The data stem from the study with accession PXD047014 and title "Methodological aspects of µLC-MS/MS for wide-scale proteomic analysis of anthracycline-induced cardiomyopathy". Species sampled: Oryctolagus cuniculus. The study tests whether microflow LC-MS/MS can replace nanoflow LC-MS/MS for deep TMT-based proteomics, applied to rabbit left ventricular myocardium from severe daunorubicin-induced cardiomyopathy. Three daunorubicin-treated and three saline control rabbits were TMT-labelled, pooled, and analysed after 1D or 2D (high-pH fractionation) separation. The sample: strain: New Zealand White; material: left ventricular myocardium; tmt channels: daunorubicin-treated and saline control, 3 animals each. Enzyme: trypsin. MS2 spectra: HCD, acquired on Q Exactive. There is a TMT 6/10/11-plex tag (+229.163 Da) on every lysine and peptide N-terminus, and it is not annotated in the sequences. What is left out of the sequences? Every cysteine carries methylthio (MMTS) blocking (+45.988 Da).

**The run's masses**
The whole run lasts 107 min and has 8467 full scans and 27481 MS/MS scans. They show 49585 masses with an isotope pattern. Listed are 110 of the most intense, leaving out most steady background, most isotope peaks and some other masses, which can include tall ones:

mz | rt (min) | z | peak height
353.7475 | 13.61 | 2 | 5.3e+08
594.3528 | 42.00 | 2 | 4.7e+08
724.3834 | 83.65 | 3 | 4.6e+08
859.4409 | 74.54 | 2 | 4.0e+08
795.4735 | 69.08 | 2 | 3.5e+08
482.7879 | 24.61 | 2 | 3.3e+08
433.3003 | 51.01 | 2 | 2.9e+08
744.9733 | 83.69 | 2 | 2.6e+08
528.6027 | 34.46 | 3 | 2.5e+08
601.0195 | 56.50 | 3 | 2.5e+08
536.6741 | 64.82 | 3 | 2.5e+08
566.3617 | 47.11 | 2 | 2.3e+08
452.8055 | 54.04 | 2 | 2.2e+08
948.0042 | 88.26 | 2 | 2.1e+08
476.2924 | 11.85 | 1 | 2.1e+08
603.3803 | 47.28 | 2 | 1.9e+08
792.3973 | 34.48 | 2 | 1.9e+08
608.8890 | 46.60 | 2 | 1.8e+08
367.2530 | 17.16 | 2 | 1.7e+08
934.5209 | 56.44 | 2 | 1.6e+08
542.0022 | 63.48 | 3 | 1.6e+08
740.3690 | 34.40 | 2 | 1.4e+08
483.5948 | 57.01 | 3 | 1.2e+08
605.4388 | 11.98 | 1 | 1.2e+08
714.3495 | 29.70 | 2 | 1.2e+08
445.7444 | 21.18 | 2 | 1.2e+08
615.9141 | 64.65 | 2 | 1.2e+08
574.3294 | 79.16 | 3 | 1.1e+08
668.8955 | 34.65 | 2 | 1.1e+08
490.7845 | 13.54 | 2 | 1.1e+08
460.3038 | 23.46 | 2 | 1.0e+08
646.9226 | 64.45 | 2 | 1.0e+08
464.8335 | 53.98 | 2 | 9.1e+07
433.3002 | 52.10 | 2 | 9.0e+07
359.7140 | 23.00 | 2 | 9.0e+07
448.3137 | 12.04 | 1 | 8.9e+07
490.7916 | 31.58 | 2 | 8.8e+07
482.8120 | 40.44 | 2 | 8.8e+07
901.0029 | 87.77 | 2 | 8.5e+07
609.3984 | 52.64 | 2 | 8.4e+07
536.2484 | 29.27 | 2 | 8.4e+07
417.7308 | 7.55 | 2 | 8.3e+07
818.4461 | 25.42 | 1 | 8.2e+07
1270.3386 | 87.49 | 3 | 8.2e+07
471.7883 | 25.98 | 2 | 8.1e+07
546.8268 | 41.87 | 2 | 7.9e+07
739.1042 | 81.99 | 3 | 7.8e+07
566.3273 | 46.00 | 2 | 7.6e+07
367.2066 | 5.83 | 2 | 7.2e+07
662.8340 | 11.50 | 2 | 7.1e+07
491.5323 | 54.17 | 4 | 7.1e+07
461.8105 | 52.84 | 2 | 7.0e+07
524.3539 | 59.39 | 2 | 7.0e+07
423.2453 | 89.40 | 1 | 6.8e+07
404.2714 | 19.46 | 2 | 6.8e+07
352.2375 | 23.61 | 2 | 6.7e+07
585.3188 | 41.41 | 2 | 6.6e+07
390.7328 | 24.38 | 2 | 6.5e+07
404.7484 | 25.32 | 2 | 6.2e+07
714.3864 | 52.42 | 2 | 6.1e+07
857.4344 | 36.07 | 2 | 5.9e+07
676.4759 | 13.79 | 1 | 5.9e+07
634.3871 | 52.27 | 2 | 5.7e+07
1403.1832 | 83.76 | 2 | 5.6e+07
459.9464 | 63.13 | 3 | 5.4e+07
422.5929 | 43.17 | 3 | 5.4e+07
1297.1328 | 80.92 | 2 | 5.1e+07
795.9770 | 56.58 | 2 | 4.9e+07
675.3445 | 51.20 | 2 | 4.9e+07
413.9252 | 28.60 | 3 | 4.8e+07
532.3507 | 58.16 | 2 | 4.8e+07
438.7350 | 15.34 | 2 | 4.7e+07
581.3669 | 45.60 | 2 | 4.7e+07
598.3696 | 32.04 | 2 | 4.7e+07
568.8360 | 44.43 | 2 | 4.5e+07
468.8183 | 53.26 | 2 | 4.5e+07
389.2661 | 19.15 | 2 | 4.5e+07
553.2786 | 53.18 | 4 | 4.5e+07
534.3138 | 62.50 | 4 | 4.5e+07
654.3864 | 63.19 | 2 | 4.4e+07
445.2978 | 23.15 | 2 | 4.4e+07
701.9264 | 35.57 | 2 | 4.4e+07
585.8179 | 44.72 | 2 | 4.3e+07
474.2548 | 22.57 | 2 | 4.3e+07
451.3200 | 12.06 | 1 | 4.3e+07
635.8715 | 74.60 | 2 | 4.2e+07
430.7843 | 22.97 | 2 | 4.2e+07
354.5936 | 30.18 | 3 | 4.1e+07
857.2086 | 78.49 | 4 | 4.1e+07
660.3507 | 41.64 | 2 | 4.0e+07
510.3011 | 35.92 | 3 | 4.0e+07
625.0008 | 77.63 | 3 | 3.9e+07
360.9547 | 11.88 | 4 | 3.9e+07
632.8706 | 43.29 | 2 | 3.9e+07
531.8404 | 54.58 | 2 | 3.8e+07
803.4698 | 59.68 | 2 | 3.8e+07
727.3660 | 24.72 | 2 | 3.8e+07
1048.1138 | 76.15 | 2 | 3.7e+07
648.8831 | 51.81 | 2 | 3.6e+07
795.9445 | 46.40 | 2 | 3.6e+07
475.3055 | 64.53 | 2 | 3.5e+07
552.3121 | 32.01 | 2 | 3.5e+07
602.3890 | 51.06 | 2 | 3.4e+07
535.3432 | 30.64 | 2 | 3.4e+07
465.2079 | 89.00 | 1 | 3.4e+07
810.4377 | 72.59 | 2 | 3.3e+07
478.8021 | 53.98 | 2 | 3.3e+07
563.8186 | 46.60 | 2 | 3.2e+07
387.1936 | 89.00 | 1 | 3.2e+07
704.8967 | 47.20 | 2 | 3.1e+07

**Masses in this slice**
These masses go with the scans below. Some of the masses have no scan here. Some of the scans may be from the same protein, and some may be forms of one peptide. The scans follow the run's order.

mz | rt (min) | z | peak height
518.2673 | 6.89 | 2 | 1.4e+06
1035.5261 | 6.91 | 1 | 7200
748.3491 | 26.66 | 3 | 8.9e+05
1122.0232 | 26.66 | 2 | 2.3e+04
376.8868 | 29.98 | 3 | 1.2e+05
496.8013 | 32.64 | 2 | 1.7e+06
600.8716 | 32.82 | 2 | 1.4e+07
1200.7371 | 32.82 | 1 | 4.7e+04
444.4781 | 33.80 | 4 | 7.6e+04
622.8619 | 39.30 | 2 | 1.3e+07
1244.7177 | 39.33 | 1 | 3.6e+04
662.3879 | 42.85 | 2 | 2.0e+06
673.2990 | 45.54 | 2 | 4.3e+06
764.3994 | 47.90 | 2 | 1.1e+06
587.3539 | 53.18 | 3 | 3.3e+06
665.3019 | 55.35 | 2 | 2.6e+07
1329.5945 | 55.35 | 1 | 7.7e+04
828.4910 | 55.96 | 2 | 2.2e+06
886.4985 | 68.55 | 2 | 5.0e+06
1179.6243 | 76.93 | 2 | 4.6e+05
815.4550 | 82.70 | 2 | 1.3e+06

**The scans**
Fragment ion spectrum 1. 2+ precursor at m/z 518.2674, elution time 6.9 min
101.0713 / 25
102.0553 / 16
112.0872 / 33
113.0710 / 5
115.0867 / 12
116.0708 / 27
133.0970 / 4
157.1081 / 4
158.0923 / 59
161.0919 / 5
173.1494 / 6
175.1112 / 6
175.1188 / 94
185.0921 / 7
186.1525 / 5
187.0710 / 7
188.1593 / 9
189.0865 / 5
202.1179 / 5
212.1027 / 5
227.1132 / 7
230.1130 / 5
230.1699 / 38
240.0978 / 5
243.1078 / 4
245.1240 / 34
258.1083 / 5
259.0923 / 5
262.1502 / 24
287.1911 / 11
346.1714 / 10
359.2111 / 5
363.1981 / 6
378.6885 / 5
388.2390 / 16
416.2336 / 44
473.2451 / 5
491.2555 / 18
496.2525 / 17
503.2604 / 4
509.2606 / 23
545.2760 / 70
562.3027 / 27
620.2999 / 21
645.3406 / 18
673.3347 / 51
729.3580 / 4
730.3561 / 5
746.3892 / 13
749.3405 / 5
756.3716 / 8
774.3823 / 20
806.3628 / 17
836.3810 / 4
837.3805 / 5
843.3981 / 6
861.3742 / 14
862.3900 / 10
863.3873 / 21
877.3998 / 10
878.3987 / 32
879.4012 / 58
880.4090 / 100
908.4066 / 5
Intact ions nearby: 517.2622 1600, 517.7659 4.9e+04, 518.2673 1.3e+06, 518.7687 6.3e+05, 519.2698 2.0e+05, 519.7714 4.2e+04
Peptide call: GEEQTSR, probability 0.99
From: Xin actin binding repeat containing 1 (XIRP1, G1U037)
Interpreted peaks: y1 = 175.12 | y2 = 262.15 | y3 = 363.20 | y4 = 491.26 | y5 = 620.30 | y6 = 749.34 | b1 = 287.19 | b2 = 416.23 | b3 = 545.28 | b4 = 673.33 | b5 = 774.38 | y1-H2O = 157.11 | y1-NH3 = 158.09 | y2-NH3 = 245.12 | y3-NH3 = 346.17 | y4-H2O = 473.25 | b5-H2O = 756.37 | b6-H2O = 843.40 | a2 = 388.24 | a4 = 645.34 | a5 = 746.39 | prec-H2O^2 = 509.26 | int. TS-CO = 161.09 | int. TS = 189.09 | int. QT-CO = 202.12 | int. QT-H2O = 212.10 | int. QT = 230.11 | int. EQ-H2O = 240.10 | int. EQ = 258.11 | int. EE = 259.09 | immonium Q = 101.07 | immonium E = 102.06 | immonium R-NH3 = 112.09 | intact tag = 230.17

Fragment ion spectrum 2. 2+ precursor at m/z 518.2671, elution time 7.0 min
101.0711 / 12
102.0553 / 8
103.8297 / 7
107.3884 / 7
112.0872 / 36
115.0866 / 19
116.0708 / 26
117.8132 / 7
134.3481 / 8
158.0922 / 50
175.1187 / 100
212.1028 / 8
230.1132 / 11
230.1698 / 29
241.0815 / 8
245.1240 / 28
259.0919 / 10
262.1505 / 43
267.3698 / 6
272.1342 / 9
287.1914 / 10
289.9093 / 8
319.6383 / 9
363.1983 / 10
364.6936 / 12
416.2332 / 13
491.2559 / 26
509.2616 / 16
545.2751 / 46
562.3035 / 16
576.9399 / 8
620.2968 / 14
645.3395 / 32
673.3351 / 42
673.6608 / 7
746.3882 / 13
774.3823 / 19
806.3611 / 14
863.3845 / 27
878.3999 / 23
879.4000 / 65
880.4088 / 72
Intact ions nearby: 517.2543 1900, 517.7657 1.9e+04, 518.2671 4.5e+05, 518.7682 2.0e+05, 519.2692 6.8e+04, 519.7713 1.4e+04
The same precursor as scan 1 and at about the same time. Shared peaks include scan 1's b3, b4, b5, y1, y2, y3, y4 and y5.
Peptide call: GEEQTSR, probability 0.99
From: Xin actin binding repeat containing 1 (XIRP1, G1U037)
Interpreted peaks: y1 = 175.12 | y2 = 262.15 | y3 = 363.20 | y4 = 491.26 | y5 = 620.30 | b1 = 287.19 | b2 = 416.23 | b3 = 545.28 | b4 = 673.34 | b5 = 774.38 | y1-NH3 = 158.09 | y2-NH3 = 245.12 | a4 = 645.34 | a5 = 746.39 | prec-H2O^2 = 509.26 | int. QT-H2O = 212.10 | int. QT = 230.11 | int. EE-H2O = 241.08 | int. EE = 259.09 | immonium Q = 101.07 | immonium E = 102.06 | immonium R-NH3 = 112.09 | intact tag = 230.17

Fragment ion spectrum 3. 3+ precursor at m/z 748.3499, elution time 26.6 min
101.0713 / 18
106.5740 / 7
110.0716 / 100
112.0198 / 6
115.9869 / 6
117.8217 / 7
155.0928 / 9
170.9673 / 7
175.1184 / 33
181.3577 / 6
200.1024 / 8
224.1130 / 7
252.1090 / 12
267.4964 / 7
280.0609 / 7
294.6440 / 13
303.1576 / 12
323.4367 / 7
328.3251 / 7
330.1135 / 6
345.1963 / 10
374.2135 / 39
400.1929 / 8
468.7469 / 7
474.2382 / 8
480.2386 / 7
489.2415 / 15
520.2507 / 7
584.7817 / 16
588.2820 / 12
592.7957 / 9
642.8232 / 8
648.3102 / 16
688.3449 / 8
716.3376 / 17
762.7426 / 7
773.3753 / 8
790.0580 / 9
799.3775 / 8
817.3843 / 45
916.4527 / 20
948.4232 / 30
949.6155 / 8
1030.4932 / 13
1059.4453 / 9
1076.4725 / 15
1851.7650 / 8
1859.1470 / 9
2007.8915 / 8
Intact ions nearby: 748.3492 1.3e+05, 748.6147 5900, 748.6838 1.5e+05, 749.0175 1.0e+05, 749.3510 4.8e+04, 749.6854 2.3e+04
Peptide call: DENQTVNHQMAQEDAQR, probability 0.98
From: Annexin (ANXA7, A0A5F9DJR7)
Interpreted peaks: y1 = 175.12 | y3 = 374.21 | y4 = 489.24 | y8 = 948.42 | y9 = 1076.47 | b1 = 345.20 | b2 = 474.24 | b3 = 588.28 | b4 = 716.34 | b5 = 817.38 | b6 = 916.45 | b7 = 1030.49 | b9^2 = 648.31 | y9-NH3 = 1059.45 | b5-H2O = 799.38 | a4 = 688.34 | int. AQ = 200.10 | int. NH-CO = 224.11 | int. NH = 252.11 | immonium Q = 101.07 | immonium H = 110.07

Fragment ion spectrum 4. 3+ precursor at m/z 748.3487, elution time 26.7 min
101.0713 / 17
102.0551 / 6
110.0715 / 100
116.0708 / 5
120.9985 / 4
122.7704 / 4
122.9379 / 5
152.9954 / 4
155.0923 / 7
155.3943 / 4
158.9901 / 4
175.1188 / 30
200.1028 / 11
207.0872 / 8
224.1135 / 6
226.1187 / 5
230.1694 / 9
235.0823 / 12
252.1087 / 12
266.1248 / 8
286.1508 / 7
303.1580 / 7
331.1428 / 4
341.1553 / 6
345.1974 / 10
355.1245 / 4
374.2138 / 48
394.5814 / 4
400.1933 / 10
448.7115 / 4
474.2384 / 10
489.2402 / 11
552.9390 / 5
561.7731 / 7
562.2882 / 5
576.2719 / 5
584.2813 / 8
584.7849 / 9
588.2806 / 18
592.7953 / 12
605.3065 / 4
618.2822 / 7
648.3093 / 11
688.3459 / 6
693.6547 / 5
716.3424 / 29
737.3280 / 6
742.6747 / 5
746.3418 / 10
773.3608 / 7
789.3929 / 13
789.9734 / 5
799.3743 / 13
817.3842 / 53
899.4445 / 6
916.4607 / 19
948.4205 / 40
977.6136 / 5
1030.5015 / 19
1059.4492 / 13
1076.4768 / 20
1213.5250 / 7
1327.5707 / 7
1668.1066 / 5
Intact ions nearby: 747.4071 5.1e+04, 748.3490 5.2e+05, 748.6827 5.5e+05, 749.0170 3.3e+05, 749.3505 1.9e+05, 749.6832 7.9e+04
Same precursor as scan 3 and at about the same time. Recurring here: that scan's b6, b7, b9^2, y1, y3, y4, y8 and y9.
Peptide call: DENQTVNHQMAQEDAQR, probability 0.98
From: Annexin (ANXA7, A0A5F9DJR7)
Interpreted peaks: y1 = 175.12 | y3 = 374.21 | y4 = 489.24 | y5 = 618.28 | y6 = 746.34 | y8 = 948.42 | y9 = 1076.48 | y10 = 1213.53 | y11 = 1327.57 | b1 = 345.20 | b2 = 474.24 | b3 = 588.28 | b4 = 716.34 | b5 = 817.38 | b6 = 916.46 | b7 = 1030.50 | b8^2 = 584.28 | b9^2 = 648.31 | y2-NH3 = 286.15 | y7-H2O^2 = 400.19 | y9-NH3 = 1059.45 | b5-H2O = 799.37 | a4 = 688.35 | a5 = 789.39 | prec-NH3^3 = 742.67 | int. AQ = 200.10 | int. NH-CO = 224.11 | int. NH = 252.11 | int. HQ = 266.12 | int. QMA = 331.14 | immonium Q = 101.07 | immonium E = 102.06 | immonium H = 110.07 | intact tag = 230.17 | b8^2 13C = 584.78

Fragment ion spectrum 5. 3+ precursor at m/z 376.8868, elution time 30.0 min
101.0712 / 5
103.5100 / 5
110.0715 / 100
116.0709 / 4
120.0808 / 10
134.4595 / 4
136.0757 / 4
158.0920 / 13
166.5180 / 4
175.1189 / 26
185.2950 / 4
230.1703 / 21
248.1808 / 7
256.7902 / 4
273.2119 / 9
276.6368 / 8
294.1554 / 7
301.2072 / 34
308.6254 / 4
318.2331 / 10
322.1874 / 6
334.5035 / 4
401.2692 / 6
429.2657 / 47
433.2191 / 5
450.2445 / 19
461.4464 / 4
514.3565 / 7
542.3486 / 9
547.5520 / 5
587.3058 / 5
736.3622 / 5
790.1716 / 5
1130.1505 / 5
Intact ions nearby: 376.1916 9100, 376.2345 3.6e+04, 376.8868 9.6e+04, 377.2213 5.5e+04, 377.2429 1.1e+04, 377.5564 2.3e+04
Peptide call: AQIHQFR, probability 0.99
From: a variant or close relative of Cullin-4A (CUL4A, G1SXJ6)
Interpreted peaks: y1 = 175.12 | y2 = 322.19 | y3 = 450.24 | y4 = 587.31 | y4^2 = 294.16 | b1 = 301.21 | b2 = 429.27 | b3 = 542.35 | y1-NH3 = 158.09 | y3-NH3 = 433.22 | a1 = 273.21 | a2 = 401.27 | a3 = 514.36 | immonium Q = 101.07 | immonium H = 110.07 | immonium F = 120.08 | intact tag = 230.17

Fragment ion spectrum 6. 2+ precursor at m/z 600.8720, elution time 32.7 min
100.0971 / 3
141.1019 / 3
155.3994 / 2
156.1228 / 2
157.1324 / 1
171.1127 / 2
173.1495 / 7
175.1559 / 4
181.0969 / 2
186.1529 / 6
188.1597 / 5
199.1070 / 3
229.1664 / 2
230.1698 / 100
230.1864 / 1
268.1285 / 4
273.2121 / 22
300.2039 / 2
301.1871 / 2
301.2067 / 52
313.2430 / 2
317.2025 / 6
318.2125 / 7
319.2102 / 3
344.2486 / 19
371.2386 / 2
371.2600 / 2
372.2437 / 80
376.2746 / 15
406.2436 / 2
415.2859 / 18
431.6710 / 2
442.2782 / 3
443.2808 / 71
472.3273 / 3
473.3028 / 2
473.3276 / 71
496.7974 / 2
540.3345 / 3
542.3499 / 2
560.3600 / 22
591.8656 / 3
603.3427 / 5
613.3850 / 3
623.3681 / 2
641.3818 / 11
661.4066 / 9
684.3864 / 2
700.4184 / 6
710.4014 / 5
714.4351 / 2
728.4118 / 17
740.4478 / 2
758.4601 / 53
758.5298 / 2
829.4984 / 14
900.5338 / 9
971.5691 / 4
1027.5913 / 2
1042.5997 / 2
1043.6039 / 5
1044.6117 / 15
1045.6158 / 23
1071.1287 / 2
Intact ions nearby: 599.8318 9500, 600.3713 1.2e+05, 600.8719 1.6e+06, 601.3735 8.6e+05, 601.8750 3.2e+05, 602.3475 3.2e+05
Peptide call: AAAPTSPK, probability 0.99
From: Xin actin binding repeat containing 1 (XIRP1, G1U037)
Interpreted peaks: y1 = 376.27 | y2 = 473.33 | y3 = 560.36 | y4 = 661.41 | y5 = 758.46 | y6 = 829.50 | y7 = 900.53 | b1 = 301.21 | b2 = 372.24 | b3 = 443.28 | b4 = 540.33 | b5 = 641.38 | b6 = 728.41 | y3-H2O = 542.35 | y5-H2O = 740.45 | y6-H2O^2 = 406.24 | b5-H2O = 623.37 | b6-H2O = 710.40 | a1 = 273.21 | a2 = 344.25 | a3 = 415.29 | a5 = 613.39 | a6 = 700.42 | prec-H2O^2 = 591.87 | int. PT-CO = 171.11 | int. PT-H2O = 181.10 | int. PT = 199.11 | intact tag = 230.17

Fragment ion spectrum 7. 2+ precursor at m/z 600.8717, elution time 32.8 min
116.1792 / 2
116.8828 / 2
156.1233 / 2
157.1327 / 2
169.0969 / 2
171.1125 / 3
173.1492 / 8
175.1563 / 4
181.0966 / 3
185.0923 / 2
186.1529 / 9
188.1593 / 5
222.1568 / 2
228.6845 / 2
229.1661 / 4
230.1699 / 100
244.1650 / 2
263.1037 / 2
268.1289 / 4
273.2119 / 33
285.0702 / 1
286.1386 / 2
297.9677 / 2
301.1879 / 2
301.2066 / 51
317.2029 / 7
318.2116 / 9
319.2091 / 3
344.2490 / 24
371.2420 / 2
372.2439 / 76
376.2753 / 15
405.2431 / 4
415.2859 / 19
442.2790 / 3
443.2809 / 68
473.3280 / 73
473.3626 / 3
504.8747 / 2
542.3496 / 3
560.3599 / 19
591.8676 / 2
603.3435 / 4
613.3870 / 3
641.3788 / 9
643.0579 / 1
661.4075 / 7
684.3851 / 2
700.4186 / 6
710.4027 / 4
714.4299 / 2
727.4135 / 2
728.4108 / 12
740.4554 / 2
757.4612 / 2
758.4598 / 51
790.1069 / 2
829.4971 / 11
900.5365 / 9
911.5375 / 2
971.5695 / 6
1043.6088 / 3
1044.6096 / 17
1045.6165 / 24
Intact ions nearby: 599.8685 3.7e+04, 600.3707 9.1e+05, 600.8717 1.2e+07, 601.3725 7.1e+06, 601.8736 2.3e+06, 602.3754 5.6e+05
Same precursor as scan 6 and at about the same time. Shared peaks include that scan's b6, y1, y2, y3, y4, y5, y6 and y7.
Peptide call: AAAPTSPK, probability 0.99
From: Xin actin binding repeat containing 1 (XIRP1, G1U037)
Interpreted peaks: y1 = 376.28 | y2 = 473.33 | y3 = 560.36 | y4 = 661.41 | y5 = 758.46 | y6 = 829.50 | y7 = 900.54 | b1 = 301.21 | b2 = 372.24 | b3 = 443.28 | b5 = 641.38 | b6 = 728.41 | y3-H2O = 542.35 | y5-H2O = 740.46 | b6-H2O = 710.40 | a1 = 273.21 | a2 = 344.25 | a3 = 415.29 | a5 = 613.39 | a6 = 700.42 | prec-H2O^2 = 591.87 | int. AP = 169.10 | int. SP = 185.09 | int. PTS-H2O = 268.13 | int. PTS = 286.14 | intact tag = 230.17

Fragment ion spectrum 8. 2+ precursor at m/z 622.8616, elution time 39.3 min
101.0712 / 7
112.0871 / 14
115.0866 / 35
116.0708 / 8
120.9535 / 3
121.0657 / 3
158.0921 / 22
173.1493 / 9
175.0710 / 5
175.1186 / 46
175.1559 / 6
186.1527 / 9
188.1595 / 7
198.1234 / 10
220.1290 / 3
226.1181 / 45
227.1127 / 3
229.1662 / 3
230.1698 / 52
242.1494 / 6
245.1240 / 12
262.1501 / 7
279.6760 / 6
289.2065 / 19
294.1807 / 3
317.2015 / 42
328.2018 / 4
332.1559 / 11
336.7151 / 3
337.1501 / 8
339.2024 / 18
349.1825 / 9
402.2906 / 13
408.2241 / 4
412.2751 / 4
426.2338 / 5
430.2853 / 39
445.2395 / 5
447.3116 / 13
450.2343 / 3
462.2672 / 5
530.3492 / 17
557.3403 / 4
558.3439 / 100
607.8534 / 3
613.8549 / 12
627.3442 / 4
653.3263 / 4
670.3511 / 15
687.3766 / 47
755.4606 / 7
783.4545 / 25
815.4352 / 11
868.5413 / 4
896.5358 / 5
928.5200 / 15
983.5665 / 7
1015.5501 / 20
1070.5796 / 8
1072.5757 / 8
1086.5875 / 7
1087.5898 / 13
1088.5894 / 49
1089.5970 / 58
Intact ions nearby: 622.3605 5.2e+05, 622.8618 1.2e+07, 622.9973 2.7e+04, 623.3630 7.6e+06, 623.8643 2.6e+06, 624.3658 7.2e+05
Peptide call: SLQPQLSSR, probability 0.99
From: Xin actin binding repeat containing 1 (XIRP1, G1U037)
Interpreted peaks: y1 = 175.12 | y2 = 262.15 | y3 = 349.18 | y4 = 462.27 | y6 = 687.38 | y7 = 815.44 | y7^2 = 408.22 | y8 = 928.52 | b1 = 317.20 | b2 = 430.29 | b3 = 558.34 | b5 = 783.45 | b6 = 896.54 | b7 = 983.57 | y1-NH3 = 158.09 | y2-NH3 = 245.12 | y3-NH3 = 332.16 | y4-NH3 = 445.24 | y6-NH3 = 670.35 | b2-H2O = 412.28 | a1 = 289.21 | a2 = 402.29 | a3 = 530.35 | a5 = 755.46 | a6 = 868.54 | prec-H2O^2 = 613.85 | int. SS = 175.07 | int. QP-CO = 198.12 | int. QP = 226.12 | int. LQ = 242.15 | int. LQP = 339.20 | int. PQLS = 426.23 | immonium Q = 101.07 | immonium R-NH3 = 112.09 | intact tag = 230.17

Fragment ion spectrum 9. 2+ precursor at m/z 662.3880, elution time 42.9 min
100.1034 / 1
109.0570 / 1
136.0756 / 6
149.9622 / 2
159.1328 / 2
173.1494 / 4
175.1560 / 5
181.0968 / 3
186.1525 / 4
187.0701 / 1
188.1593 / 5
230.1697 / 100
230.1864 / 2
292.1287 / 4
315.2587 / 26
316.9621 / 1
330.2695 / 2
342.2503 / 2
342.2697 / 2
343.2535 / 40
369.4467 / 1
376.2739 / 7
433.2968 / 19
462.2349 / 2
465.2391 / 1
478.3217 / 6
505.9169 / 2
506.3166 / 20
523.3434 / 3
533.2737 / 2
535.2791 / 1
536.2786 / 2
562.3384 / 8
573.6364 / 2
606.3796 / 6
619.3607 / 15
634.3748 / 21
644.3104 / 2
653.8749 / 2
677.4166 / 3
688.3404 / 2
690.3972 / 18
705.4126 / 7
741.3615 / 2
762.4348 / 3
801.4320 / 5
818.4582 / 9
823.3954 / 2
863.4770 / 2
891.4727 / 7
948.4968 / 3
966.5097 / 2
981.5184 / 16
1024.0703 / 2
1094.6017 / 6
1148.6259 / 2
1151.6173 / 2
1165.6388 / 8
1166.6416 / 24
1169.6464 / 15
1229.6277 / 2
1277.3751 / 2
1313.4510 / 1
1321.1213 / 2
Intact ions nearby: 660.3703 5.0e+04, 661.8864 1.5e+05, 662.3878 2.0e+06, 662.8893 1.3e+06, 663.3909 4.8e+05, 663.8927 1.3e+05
Peptide call: LYQAGEGK, probability 0.99
From: Annexin (ANXA7, A0A5F9DJR7)
Interpreted peaks: y1 = 376.27 | y2 = 433.30 | y3 = 562.34 | y4 = 619.36 | y5 = 690.40 | y6 = 818.46 | y7 = 981.52 | b1 = 343.25 | b2 = 506.32 | b3 = 634.37 | b4 = 705.41 | b5 = 762.43 | b6 = 891.47 | b7 = 948.50 | y6-NH3 = 801.43 | a1 = 315.26 | a2 = 478.32 | a3 = 606.38 | a4 = 677.42 | a6 = 863.48 | prec-NH3^2 = 653.87 | int. GE = 187.07 | int. YQ = 292.13 | immonium Y = 136.08 | intact tag = 230.17

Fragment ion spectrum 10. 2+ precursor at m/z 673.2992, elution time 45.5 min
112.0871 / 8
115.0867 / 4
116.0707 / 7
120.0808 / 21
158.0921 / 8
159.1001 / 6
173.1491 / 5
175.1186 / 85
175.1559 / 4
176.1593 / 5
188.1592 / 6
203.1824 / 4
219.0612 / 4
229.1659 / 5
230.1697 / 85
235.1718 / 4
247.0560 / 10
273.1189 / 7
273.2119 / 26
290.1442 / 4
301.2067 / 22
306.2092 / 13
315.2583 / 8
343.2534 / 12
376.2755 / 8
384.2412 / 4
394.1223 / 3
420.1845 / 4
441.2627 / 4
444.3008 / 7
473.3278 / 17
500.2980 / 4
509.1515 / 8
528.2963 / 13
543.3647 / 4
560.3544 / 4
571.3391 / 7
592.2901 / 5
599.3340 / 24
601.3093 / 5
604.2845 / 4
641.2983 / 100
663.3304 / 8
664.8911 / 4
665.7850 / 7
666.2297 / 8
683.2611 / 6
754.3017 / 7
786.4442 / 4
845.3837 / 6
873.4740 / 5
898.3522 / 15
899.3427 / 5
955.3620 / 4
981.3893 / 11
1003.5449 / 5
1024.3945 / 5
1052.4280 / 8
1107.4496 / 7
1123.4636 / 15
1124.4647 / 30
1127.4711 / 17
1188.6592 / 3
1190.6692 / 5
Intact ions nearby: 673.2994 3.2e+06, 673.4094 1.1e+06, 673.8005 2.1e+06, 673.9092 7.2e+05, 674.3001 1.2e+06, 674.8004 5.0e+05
Peptide call: AM(ox)GSAPCFDR, probability 0.99
From: Acyl-coenzyme A thioesterase 13 (G1T641)
Interpreted peaks: y1 = 175.12 | y2 = 290.14 | y5 = 683.26 | y6 = 754.30 | y8 = 898.35 | b1 = 301.21 | b4 = 592.29 | b5 = 663.33 | y1-NH3 = 158.09 | y2-NH3 = 273.12 | y3-NH3 = 420.18 | y5-NH3 = 666.23 | y9-CH4SO = 981.39 | b2-CH4SO = 384.24 | b3-CH4SO = 441.26 | b4-CH4SO = 528.30 | b5-CH4SO = 599.33 | b7-CH4SO = 845.38 | a1 = 273.21 | prec-CH4SO^2 = 641.30 | int. PCF = 394.12 | int. PCFD = 509.15 | immonium R-NH3 = 112.09 | immonium F = 120.08 | intact tag = 230.17

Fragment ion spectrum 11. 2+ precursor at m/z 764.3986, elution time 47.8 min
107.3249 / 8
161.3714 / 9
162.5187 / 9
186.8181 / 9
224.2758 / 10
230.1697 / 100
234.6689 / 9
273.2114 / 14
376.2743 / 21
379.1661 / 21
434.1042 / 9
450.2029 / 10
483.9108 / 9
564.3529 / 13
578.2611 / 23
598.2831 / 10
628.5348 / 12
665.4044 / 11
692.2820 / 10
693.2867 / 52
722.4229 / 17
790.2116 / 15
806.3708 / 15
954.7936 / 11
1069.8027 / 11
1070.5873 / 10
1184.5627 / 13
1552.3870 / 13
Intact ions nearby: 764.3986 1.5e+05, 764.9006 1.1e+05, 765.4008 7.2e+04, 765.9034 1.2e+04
Peptide call: CAQDLGTSTK, probability 0.99
From: Talin 1 (TLN1, G1SYV9)
Interpreted peaks: y1 = 376.27 | y3 = 564.35 | y4 = 665.40 | y5 = 722.42 | b1 = 379.17 | b2 = 450.20 | b3 = 578.26 | b4 = 693.29 | b5 = 806.37 | intact tag = 230.17

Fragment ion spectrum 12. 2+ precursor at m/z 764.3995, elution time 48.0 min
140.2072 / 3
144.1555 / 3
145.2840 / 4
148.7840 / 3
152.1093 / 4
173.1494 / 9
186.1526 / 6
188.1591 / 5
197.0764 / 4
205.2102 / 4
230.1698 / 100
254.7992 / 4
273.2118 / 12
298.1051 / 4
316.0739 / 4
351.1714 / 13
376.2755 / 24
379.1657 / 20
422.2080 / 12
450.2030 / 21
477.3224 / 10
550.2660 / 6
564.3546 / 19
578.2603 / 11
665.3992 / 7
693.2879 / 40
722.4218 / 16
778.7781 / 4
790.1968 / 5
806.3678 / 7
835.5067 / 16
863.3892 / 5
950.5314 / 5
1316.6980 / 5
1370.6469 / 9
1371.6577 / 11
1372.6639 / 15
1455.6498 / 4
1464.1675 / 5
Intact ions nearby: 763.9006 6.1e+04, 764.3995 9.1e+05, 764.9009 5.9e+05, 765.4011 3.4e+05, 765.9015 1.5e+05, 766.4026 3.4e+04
Same precursor as scan 11 and at about the same time. Recurring here: that scan's b2, b3, b4, b5, y1, y3, y4 and y5.
Peptide call: CAQDLGTSTK, probability 0.99
From: Talin 1 (TLN1, G1SYV9)
Interpreted peaks: y1 = 376.28 | y2 = 477.32 | y3 = 564.35 | y4 = 665.40 | y5 = 722.42 | y6 = 835.51 | y7 = 950.53 | b1 = 379.17 | b2 = 450.20 | b3 = 578.26 | b4 = 693.29 | b5 = 806.37 | b6 = 863.39 | a1 = 351.17 | a2 = 422.21 | a3 = 550.27 | intact tag = 230.17

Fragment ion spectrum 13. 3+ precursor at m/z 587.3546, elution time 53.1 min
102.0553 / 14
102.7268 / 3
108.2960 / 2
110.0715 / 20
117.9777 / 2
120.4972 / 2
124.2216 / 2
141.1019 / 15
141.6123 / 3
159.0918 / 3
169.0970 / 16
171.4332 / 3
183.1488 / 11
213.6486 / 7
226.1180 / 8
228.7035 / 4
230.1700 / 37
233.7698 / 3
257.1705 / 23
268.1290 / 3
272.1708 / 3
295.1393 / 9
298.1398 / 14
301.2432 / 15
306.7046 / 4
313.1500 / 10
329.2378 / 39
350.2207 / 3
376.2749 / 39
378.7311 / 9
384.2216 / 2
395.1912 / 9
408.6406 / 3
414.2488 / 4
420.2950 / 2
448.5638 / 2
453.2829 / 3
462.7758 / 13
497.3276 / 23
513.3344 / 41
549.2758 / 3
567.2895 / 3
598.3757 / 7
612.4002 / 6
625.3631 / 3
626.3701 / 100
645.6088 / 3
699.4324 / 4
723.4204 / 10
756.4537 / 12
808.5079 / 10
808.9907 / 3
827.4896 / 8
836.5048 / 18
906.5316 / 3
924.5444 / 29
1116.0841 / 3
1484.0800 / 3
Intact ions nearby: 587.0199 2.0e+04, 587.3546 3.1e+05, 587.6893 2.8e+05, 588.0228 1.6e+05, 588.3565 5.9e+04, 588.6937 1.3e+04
Peptide call: VPAEPIPAGSVHK, probability 0.99
From: Xin actin binding repeat containing 1 (XIRP1, G1U037)
Interpreted peaks: y1 = 376.27 | y2 = 513.33 | y2^2 = 257.17 | y3 = 612.40 | y3^2 = 306.70 | y4 = 699.43 | y4^2 = 350.22 | y5 = 756.45 | y5^2 = 378.73 | y6 = 827.49 | y6^2 = 414.25 | y7 = 924.54 | y7^2 = 462.78 | b1 = 329.24 | b3 = 497.33 | b4 = 626.37 | b5 = 723.42 | b6 = 836.50 | y7-H2O = 906.53 | a1 = 301.24 | a4 = 598.38 | a6 = 808.51 | int. PA-CO = 141.10 | int. PA = 169.10 | int. PAG = 226.12 | int. PAE = 298.14 | int. PAGS = 313.15 | int. PAEP = 395.19 | int. PAGSVH = 549.28 | immonium E = 102.06 | immonium H = 110.07 | intact tag = 230.17

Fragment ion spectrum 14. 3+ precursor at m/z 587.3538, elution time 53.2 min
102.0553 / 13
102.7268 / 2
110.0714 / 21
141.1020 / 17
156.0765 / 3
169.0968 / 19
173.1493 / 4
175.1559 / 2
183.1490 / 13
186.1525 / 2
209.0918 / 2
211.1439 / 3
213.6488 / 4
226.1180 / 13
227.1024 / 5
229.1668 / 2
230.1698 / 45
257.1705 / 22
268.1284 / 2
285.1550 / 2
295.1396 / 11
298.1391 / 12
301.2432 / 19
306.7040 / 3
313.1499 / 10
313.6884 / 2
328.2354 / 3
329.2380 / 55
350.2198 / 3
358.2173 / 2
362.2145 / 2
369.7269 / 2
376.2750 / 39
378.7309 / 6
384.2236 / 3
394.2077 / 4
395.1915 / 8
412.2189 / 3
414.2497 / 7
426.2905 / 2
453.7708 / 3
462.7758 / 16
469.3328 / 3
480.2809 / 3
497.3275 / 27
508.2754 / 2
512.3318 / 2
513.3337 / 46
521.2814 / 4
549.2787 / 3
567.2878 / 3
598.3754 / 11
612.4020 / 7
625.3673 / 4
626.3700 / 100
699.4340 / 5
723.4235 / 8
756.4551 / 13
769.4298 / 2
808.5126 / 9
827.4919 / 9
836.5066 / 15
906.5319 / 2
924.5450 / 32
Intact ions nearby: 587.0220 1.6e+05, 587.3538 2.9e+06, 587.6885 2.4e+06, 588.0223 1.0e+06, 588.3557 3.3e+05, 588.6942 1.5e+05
The same precursor as scan 13 and at about the same time. Recurring here: that scan's y4, y4^2, y5, y5^2, y6, y6^2, y7 and y7^2.
Peptide call: VPAEPIPAGSVHK, probability 0.99
From: Xin actin binding repeat containing 1 (XIRP1, G1U037)
Interpreted peaks: y1 = 376.28 | y2 = 513.33 | y2^2 = 257.17 | y3 = 612.40 | y3^2 = 306.70 | y4 = 699.43 | y4^2 = 350.22 | y5 = 756.46 | y5^2 = 378.73 | y6 = 827.49 | y6^2 = 414.25 | y7 = 924.55 | y7^2 = 462.78 | b1 = 329.24 | b2 = 426.29 | b3 = 497.33 | b4 = 626.37 | b5 = 723.42 | b6 = 836.51 | y5-H2O^2 = 369.73 | y7-H2O = 906.53 | y7-H2O^2 = 453.77 | a1 = 301.24 | a3 = 469.33 | a4 = 598.38 | a6 = 808.51 | int. PA-CO = 141.10 | int. PA = 169.10 | int. PI-CO = 183.15 | int. EP-H2O = 209.09 | int. PI = 211.14 | int. PAG = 226.12 | int. EP = 227.10 | int. PAE = 298.14 | int. PAGS = 313.15 | int. PAEP = 395.19 | int. PAGSV = 412.22 | int. PAEPI = 508.28 | int. PAGSVH = 549.28 | immonium E = 102.06 | immonium H = 110.07 | intact tag = 230.17

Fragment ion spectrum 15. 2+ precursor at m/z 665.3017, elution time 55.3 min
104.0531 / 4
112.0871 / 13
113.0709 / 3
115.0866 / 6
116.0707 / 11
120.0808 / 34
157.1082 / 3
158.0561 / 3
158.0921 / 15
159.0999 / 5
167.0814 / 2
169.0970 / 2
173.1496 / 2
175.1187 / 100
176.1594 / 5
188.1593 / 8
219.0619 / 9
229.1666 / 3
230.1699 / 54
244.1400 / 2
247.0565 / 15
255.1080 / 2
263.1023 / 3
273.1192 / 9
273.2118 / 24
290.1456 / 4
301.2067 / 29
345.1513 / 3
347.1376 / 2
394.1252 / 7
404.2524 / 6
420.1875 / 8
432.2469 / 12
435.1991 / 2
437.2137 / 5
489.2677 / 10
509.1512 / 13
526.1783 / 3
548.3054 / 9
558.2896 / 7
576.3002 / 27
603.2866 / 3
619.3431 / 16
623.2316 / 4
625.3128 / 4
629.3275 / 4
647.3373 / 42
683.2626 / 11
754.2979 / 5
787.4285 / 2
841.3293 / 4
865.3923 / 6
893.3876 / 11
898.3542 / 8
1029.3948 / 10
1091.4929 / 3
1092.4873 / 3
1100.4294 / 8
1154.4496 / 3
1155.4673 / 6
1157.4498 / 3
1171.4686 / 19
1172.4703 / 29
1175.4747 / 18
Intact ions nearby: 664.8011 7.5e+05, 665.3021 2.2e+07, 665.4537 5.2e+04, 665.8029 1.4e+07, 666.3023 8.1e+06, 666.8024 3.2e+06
Relative to scan 10, this peptide measures about 16.00 Da lighter. Recurring here: scan 10's b1, y1, y2, y5, y6 and y8. Shifted by that mass: that scan's b4 to 576.30, b5 to 647.34.
Peptide call: AMGSAPCFDR, probability 0.99
From: Acyl-coenzyme A thioesterase 13 (G1T641)
Interpreted peaks: y1 = 175.12 | y2 = 290.15 | y3 = 437.21 | y5 = 683.26 | y6 = 754.30 | y7 = 841.33 | y8 = 898.35 | y9 = 1029.39 | b1 = 301.21 | b2 = 432.25 | b3 = 489.27 | b4 = 576.30 | b5 = 647.34 | b7 = 893.39 | y1-H2O = 157.11 | y1-NH3 = 158.09 | y2-NH3 = 273.12 | y3-NH3 = 420.19 | b4-H2O = 558.29 | b5-H2O = 629.33 | a1 = 273.21 | a2 = 404.25 | a4 = 548.31 | a5 = 619.34 | a7 = 865.39 | int. AP = 169.10 | int. PC-CO = 219.06 | int. PC = 247.06 | int. FD = 263.10 | int. MGSA = 347.14 | int. PCF = 394.13 | int. PCFD = 509.15 | immonium M = 104.05 | immonium R-NH3 = 112.09 | immonium F = 120.08 | intact tag = 230.17

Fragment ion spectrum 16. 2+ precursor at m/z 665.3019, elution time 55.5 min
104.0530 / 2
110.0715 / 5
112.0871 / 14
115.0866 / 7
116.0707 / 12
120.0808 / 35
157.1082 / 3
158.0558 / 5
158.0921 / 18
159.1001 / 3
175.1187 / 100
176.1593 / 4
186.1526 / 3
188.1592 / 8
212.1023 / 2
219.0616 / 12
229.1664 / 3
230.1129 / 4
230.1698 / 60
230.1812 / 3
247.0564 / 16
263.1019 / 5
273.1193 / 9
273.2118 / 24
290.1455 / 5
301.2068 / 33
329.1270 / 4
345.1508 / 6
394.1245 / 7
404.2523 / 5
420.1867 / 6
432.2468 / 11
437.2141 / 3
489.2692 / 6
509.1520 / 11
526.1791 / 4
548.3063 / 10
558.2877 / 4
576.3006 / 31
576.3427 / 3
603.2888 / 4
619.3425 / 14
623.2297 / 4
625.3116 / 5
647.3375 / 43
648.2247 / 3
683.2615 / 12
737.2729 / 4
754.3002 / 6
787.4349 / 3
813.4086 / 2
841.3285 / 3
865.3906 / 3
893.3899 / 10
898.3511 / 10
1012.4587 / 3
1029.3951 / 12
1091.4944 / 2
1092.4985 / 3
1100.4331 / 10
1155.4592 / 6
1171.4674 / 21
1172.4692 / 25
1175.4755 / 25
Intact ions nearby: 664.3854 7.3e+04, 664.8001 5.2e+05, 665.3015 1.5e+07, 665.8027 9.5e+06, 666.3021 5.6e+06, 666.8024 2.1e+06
Same precursor as scan 15 and at about the same time. Shared peaks include scan 15's y1, y2, y3, y5, y6, y7, y8 and y9.
Peptide call: AMGSAPCFDR, probability 0.99
From: Acyl-coenzyme A thioesterase 13 (G1T641)
Interpreted peaks: y1 = 175.12 | y2 = 290.15 | y3 = 437.21 | y5 = 683.26 | y6 = 754.30 | y7 = 841.33 | y8 = 898.35 | y9 = 1029.40 | b1 = 301.21 | b2 = 432.25 | b3 = 489.27 | b4 = 576.30 | b5 = 647.34 | b7 = 893.39 | y1-H2O = 157.11 | y1-NH3 = 158.09 | y2-NH3 = 273.12 | y3-NH3 = 420.19 | y6-NH3 = 737.27 | b4-H2O = 558.29 | a1 = 273.21 | a2 = 404.25 | a4 = 548.31 | a5 = 619.34 | a7 = 865.39 | int. PC-CO = 219.06 | int. PC = 247.06 | int. FD = 263.10 | int. PCF = 394.12 | int. PCFD = 509.15 | immonium M = 104.05 | immonium R-NH3 = 112.09 | immonium F = 120.08 | intact tag = 230.17

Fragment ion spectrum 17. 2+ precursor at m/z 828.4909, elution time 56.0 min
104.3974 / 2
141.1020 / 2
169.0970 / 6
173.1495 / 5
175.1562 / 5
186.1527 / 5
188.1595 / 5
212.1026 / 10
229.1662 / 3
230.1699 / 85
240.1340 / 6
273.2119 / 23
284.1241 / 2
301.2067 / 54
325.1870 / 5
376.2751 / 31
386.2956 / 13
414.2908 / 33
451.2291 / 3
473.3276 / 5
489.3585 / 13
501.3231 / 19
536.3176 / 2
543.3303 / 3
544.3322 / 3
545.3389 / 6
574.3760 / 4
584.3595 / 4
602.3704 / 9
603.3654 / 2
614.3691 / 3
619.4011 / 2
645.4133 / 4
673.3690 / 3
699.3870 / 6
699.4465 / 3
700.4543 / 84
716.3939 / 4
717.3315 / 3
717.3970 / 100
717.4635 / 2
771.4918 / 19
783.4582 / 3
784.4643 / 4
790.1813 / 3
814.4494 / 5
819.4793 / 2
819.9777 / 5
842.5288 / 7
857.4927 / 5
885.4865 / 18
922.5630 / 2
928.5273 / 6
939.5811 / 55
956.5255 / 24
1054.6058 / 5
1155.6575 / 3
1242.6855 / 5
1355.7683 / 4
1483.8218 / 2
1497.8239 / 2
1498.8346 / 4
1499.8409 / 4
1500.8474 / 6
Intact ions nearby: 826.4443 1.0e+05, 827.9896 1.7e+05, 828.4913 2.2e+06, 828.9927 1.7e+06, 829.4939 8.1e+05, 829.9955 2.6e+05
Peptide call: ALSTDPAAPNLK, probability 0.99
From: Talin 1 (TLN1, G1SYV9)
Interpreted peaks: y1 = 376.28 | y2 = 489.36 | y4 = 700.45 | y5 = 771.49 | y6 = 842.53 | y7 = 939.58 | y8 = 1054.61 | y9 = 1155.66 | y10 = 1242.69 | y11 = 1355.77 | b1 = 301.21 | b2 = 414.29 | b3 = 501.32 | b4 = 602.37 | b5 = 717.40 | b6 = 814.45 | b7 = 885.49 | b8 = 956.53 | y7-NH3 = 922.56 | b4-H2O = 584.36 | b5-H2O = 699.39 | a1 = 273.21 | a2 = 386.30 | a3 = 473.33 | a4 = 574.38 | a7 = 857.49 | a8 = 928.53 | prec-H2O^2 = 819.48 | prec-NH3^2 = 819.98 | int. PA-CO = 141.10 | int. PA = 169.10 | int. PN = 212.10 | int. PAA = 240.13 | int. DPA = 284.12 | int. PNL = 325.19 | int. PAAPN = 451.23 | intact tag = 230.17

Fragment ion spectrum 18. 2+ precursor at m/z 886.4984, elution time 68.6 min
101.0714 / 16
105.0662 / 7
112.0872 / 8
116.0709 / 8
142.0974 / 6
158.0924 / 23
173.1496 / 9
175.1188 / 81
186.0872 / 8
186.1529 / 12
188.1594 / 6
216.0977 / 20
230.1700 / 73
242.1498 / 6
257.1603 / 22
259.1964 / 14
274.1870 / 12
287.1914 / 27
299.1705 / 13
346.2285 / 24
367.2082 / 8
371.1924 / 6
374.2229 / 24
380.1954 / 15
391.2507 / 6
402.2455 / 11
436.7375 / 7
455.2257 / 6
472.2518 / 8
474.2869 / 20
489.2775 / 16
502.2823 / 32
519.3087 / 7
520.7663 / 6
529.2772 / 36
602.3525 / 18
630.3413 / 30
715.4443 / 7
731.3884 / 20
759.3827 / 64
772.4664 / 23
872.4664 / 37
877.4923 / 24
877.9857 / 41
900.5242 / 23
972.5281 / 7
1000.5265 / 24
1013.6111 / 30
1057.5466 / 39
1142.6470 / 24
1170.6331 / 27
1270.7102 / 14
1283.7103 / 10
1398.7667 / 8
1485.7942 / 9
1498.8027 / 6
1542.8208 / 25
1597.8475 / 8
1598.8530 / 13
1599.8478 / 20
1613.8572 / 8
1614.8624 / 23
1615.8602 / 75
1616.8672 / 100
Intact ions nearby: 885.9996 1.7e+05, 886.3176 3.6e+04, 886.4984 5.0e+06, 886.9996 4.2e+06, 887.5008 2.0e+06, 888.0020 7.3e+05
Peptide call: GSQQELQGLLSQVR, probability 0.99
From: Xin actin binding repeat containing 1 (XIRP1, G1U037)
Interpreted peaks: y1 = 175.12 | y2 = 274.19 | y3 = 402.25 | y4 = 489.28 | y6 = 715.44 | y7 = 772.47 | y8 = 900.52 | y9 = 1013.61 | y10 = 1142.65 | y11 = 1270.71 | y12 = 1398.77 | y13 = 1485.79 | b1 = 287.19 | b2 = 374.22 | b3 = 502.28 | b4 = 630.34 | b5 = 759.38 | b6 = 872.47 | b7 = 1000.53 | b8 = 1057.55 | b9 = 1170.63 | b10 = 1283.71 | b12 = 1498.80 | y1-NH3 = 158.09 | y2-NH3 = 257.16 | y4-NH3 = 472.25 | a1 = 259.20 | a2 = 346.23 | a3 = 474.29 | a5 = 731.39 | a7 = 972.53 | prec-H2O^2 = 877.49 | prec-NH3^2 = 877.99 | int. QG = 186.09 | int. SQ = 216.10 | int. LQ = 242.15 | int. LQG = 299.17 | int. QEL = 371.19 | immonium Q = 101.07 | immonium R-NH3 = 112.09 | intact tag = 230.17

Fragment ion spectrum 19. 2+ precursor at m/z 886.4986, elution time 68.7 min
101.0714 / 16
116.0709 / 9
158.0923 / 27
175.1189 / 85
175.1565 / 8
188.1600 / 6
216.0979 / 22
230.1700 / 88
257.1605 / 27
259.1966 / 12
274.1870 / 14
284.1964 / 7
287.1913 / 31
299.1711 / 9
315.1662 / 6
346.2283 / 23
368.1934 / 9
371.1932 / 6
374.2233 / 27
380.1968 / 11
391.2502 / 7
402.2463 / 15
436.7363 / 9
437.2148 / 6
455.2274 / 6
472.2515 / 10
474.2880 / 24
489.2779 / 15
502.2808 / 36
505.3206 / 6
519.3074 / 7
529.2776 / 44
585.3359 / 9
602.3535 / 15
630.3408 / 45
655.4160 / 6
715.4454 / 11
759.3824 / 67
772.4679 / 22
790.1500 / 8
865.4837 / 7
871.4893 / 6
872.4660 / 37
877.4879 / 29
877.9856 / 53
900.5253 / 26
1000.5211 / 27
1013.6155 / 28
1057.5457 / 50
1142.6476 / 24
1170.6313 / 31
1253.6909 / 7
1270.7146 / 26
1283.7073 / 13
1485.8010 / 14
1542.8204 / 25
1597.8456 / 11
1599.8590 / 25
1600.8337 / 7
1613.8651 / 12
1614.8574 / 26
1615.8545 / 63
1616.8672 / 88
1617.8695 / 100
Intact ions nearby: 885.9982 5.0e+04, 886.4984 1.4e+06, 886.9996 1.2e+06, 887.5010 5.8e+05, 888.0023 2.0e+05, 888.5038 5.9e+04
Same precursor as scan 18 and at about the same time. Recurring here: that scan's y4, y6, y7, y8, y9, y10, y11 and y13.
Peptide call: GSQQELQGLLSQVR, probability 0.99
From: Xin actin binding repeat containing 1 (XIRP1, G1U037)
Interpreted peaks: y1 = 175.12 | y2 = 274.19 | y3 = 402.25 | y4 = 489.28 | y6 = 715.45 | y7 = 772.47 | y8 = 900.53 | y9 = 1013.62 | y10 = 1142.65 | y11 = 1270.71 | y13 = 1485.80 | b1 = 287.19 | b2 = 374.22 | b3 = 502.28 | b4 = 630.34 | b5 = 759.38 | b6 = 872.47 | b7 = 1000.52 | b8 = 1057.55 | b9 = 1170.63 | b10 = 1283.71 | y1-NH3 = 158.09 | y2-NH3 = 257.16 | y4-NH3 = 472.25 | y5-NH3 = 585.34 | y11-NH3 = 1253.69 | a1 = 259.20 | a2 = 346.23 | a3 = 474.29 | prec-H2O^2 = 877.49 | prec-NH3^2 = 877.99 | int. SQ = 216.10 | int. GLL = 284.20 | int. LQG = 299.17 | int. SQV = 315.17 | int. QEL = 371.19 | immonium Q = 101.07 | intact tag = 230.17

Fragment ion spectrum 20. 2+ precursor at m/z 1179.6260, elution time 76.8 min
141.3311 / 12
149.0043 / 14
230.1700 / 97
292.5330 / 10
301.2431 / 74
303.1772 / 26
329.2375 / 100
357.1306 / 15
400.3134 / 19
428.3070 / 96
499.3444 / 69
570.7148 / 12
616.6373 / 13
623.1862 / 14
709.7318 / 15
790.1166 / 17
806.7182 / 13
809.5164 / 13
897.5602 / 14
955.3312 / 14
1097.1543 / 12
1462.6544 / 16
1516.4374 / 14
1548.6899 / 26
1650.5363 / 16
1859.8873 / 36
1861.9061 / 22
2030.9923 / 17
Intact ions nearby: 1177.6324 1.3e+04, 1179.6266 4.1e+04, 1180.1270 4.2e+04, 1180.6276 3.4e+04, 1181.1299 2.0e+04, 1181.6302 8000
Peptide call: VVAPTISSPVCQEQLVEAGR, probability 0.90
From: Talin 1 (TLN1, G1SYV9)
Interpreted peaks: y3 = 303.18 | y17 = 1859.89 | b1 = 329.24 | b2 = 428.31 | b3 = 499.34 | b7 = 897.56 | a1 = 301.24 | a2 = 400.31 | intact tag = 230.17

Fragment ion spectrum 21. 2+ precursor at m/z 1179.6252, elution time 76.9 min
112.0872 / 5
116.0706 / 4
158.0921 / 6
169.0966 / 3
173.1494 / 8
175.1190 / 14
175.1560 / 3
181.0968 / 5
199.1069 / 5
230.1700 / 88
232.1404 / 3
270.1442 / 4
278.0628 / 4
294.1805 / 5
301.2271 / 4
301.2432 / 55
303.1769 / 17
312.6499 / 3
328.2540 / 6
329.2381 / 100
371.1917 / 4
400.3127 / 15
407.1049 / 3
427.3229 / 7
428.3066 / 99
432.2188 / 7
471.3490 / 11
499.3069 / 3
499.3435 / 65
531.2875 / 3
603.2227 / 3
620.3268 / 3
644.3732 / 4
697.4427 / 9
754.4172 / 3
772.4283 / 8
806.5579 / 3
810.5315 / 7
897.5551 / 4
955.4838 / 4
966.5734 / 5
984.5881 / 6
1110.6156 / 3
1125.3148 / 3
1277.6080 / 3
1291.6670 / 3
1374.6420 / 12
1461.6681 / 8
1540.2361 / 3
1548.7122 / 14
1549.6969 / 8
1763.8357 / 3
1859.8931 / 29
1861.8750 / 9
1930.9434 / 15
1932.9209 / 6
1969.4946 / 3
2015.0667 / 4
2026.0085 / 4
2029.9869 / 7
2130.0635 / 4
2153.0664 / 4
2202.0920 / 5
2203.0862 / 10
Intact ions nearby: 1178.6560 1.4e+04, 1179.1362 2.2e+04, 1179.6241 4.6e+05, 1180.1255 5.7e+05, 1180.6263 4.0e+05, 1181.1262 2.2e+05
The same precursor as scan 20 and at about the same time. Recurring here: that scan's b1, b2, b3, b7, y3 and y17.
Peptide call: VVAPTISSPVCQEQLVEAGR, probability 0.99
From: Talin 1 (TLN1, G1SYV9)
Interpreted peaks: y1 = 175.12 | y2 = 232.14 | y3 = 303.18 | y4 = 432.22 | y5 = 531.29 | y6 = 644.37 | y7 = 772.43 | y11 = 1277.61 | y12 = 1374.64 | y13 = 1461.67 | y14 = 1548.71 | y17 = 1859.89 | y18 = 1930.94 | y19 = 2029.99 | b1 = 329.24 | b2 = 428.31 | b3 = 499.34 | b5 = 697.44 | b6 = 810.53 | b7 = 897.56 | b8 = 984.59 | y1-NH3 = 158.09 | y7-H2O = 754.42 | b8-H2O = 966.57 | a1 = 301.24 | a2 = 400.31 | a3 = 471.35 | int. AP = 169.10 | int. PT-H2O = 181.10 | int. PT = 199.11 | int. APT = 270.14 | int. CQ = 278.06 | int. EQL = 371.19 | int. CQE = 407.10 | int. PVCQE = 603.22 | immonium R-NH3 = 112.09 | intact tag = 230.17

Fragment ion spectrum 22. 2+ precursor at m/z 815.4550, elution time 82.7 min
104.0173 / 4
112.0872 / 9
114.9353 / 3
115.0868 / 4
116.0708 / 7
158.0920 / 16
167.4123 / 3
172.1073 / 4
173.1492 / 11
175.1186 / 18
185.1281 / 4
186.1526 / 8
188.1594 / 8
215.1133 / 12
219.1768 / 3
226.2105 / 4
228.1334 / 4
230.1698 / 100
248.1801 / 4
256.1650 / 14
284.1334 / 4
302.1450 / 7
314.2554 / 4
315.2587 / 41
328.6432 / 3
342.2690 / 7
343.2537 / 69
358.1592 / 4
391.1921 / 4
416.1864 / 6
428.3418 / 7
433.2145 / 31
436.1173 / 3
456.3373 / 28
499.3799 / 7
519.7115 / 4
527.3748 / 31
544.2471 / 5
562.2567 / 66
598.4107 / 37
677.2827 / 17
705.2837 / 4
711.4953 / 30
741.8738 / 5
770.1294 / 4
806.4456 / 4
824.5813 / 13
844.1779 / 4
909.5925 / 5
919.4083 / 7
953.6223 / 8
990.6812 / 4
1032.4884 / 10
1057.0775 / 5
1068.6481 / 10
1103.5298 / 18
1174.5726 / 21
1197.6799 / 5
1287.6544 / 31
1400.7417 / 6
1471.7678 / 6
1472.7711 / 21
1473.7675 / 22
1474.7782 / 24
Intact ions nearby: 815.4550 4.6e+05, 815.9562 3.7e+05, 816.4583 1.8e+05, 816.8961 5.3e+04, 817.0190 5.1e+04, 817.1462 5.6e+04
Peptide call: LLAALLEDEGGSGR, probability 0.99
From: Talin 1 (TLN1, G1SYV9)
Interpreted peaks: y1 = 175.12 | y5 = 433.21 | y6 = 562.26 | y7 = 677.28 | y9 = 919.41 | y10 = 1032.49 | y11 = 1103.53 | y12 = 1174.57 | y13 = 1287.65 | b1 = 343.25 | b2 = 456.34 | b3 = 527.37 | b4 = 598.41 | b5 = 711.50 | b6 = 824.58 | b7 = 953.62 | b8 = 1068.65 | b9 = 1197.68 | y1-NH3 = 158.09 | y2-NH3 = 215.11 | y3-NH3 = 302.15 | y5-NH3 = 416.19 | y6-H2O = 544.25 | a1 = 315.26 | a2 = 428.34 | a3 = 499.38 | prec-H2O^2 = 806.45 | int. LA = 185.13 | int. LAA = 256.17 | int. LED = 358.16 | immonium R-NH3 = 112.09 | intact tag = 230.17

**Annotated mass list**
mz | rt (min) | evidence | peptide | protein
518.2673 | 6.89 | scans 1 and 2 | GEEQTSR | XIRP1
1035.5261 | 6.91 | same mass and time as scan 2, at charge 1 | GEEQTSR | XIRP1
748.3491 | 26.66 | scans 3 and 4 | DENQTVNHQMAQEDAQR | ANXA7
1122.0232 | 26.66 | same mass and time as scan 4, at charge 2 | DENQTVNHQMAQEDAQR | ANXA7
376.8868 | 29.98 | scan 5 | AQIHQFR | a variant or close relative of CUL4A
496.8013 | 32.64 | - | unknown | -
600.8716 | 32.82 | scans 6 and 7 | AAAPTSPK | XIRP1
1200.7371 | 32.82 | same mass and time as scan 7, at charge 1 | AAAPTSPK | XIRP1
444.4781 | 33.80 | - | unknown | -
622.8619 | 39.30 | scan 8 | SLQPQLSSR | XIRP1
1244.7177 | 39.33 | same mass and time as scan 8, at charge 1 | SLQPQLSSR | XIRP1
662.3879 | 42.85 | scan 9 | LYQAGEGK | ANXA7
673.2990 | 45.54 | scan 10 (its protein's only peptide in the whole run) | AM(ox)GSAPCFDR | Acyl-coenzyme A thioesterase 13 (G1T641) (rests on one peptide)
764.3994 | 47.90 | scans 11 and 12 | CAQDLGTSTK | TLN1
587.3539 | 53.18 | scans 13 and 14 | VPAEPIPAGSVHK | XIRP1
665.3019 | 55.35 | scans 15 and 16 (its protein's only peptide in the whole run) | AMGSAPCFDR | Acyl-coenzyme A thioesterase 13 (G1T641) (rests on one peptide)
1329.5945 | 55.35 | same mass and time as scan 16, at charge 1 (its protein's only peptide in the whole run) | AMGSAPCFDR | Acyl-coenzyme A thioesterase 13 (G1T641) (rests on one peptide)
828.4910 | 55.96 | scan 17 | ALSTDPAAPNLK | TLN1
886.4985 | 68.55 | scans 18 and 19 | GSQQELQGLLSQVR | XIRP1
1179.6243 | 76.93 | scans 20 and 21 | VVAPTISSPVCQEQLVEAGR | TLN1
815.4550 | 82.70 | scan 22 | LLAALLEDEGGSGR | TLN1

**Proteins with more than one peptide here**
- Scans 1, 2, 6, 7, 8, 13, 14, 18 and 19: 5 peptides of Xin actin binding repeat containing 1 (XIRP1, G1U037). These scans cover residues 569-588, 772-780, 869-876 and 1328-1341 of its 1691 residues.
- Scans 3, 4 and 9: 2 peptides of Annexin (ANXA7, A0A5F9DJR7). These scans cover residues 457-481 of its 613 residues.
- Scans 11, 12, 17, 20, 21 and 22: 4 peptides of Talin 1 (TLN1, G1SYV9). These scans cover residues 593-606, 739-758, 1104-1113 and 1338-1349 of its 2558 residues.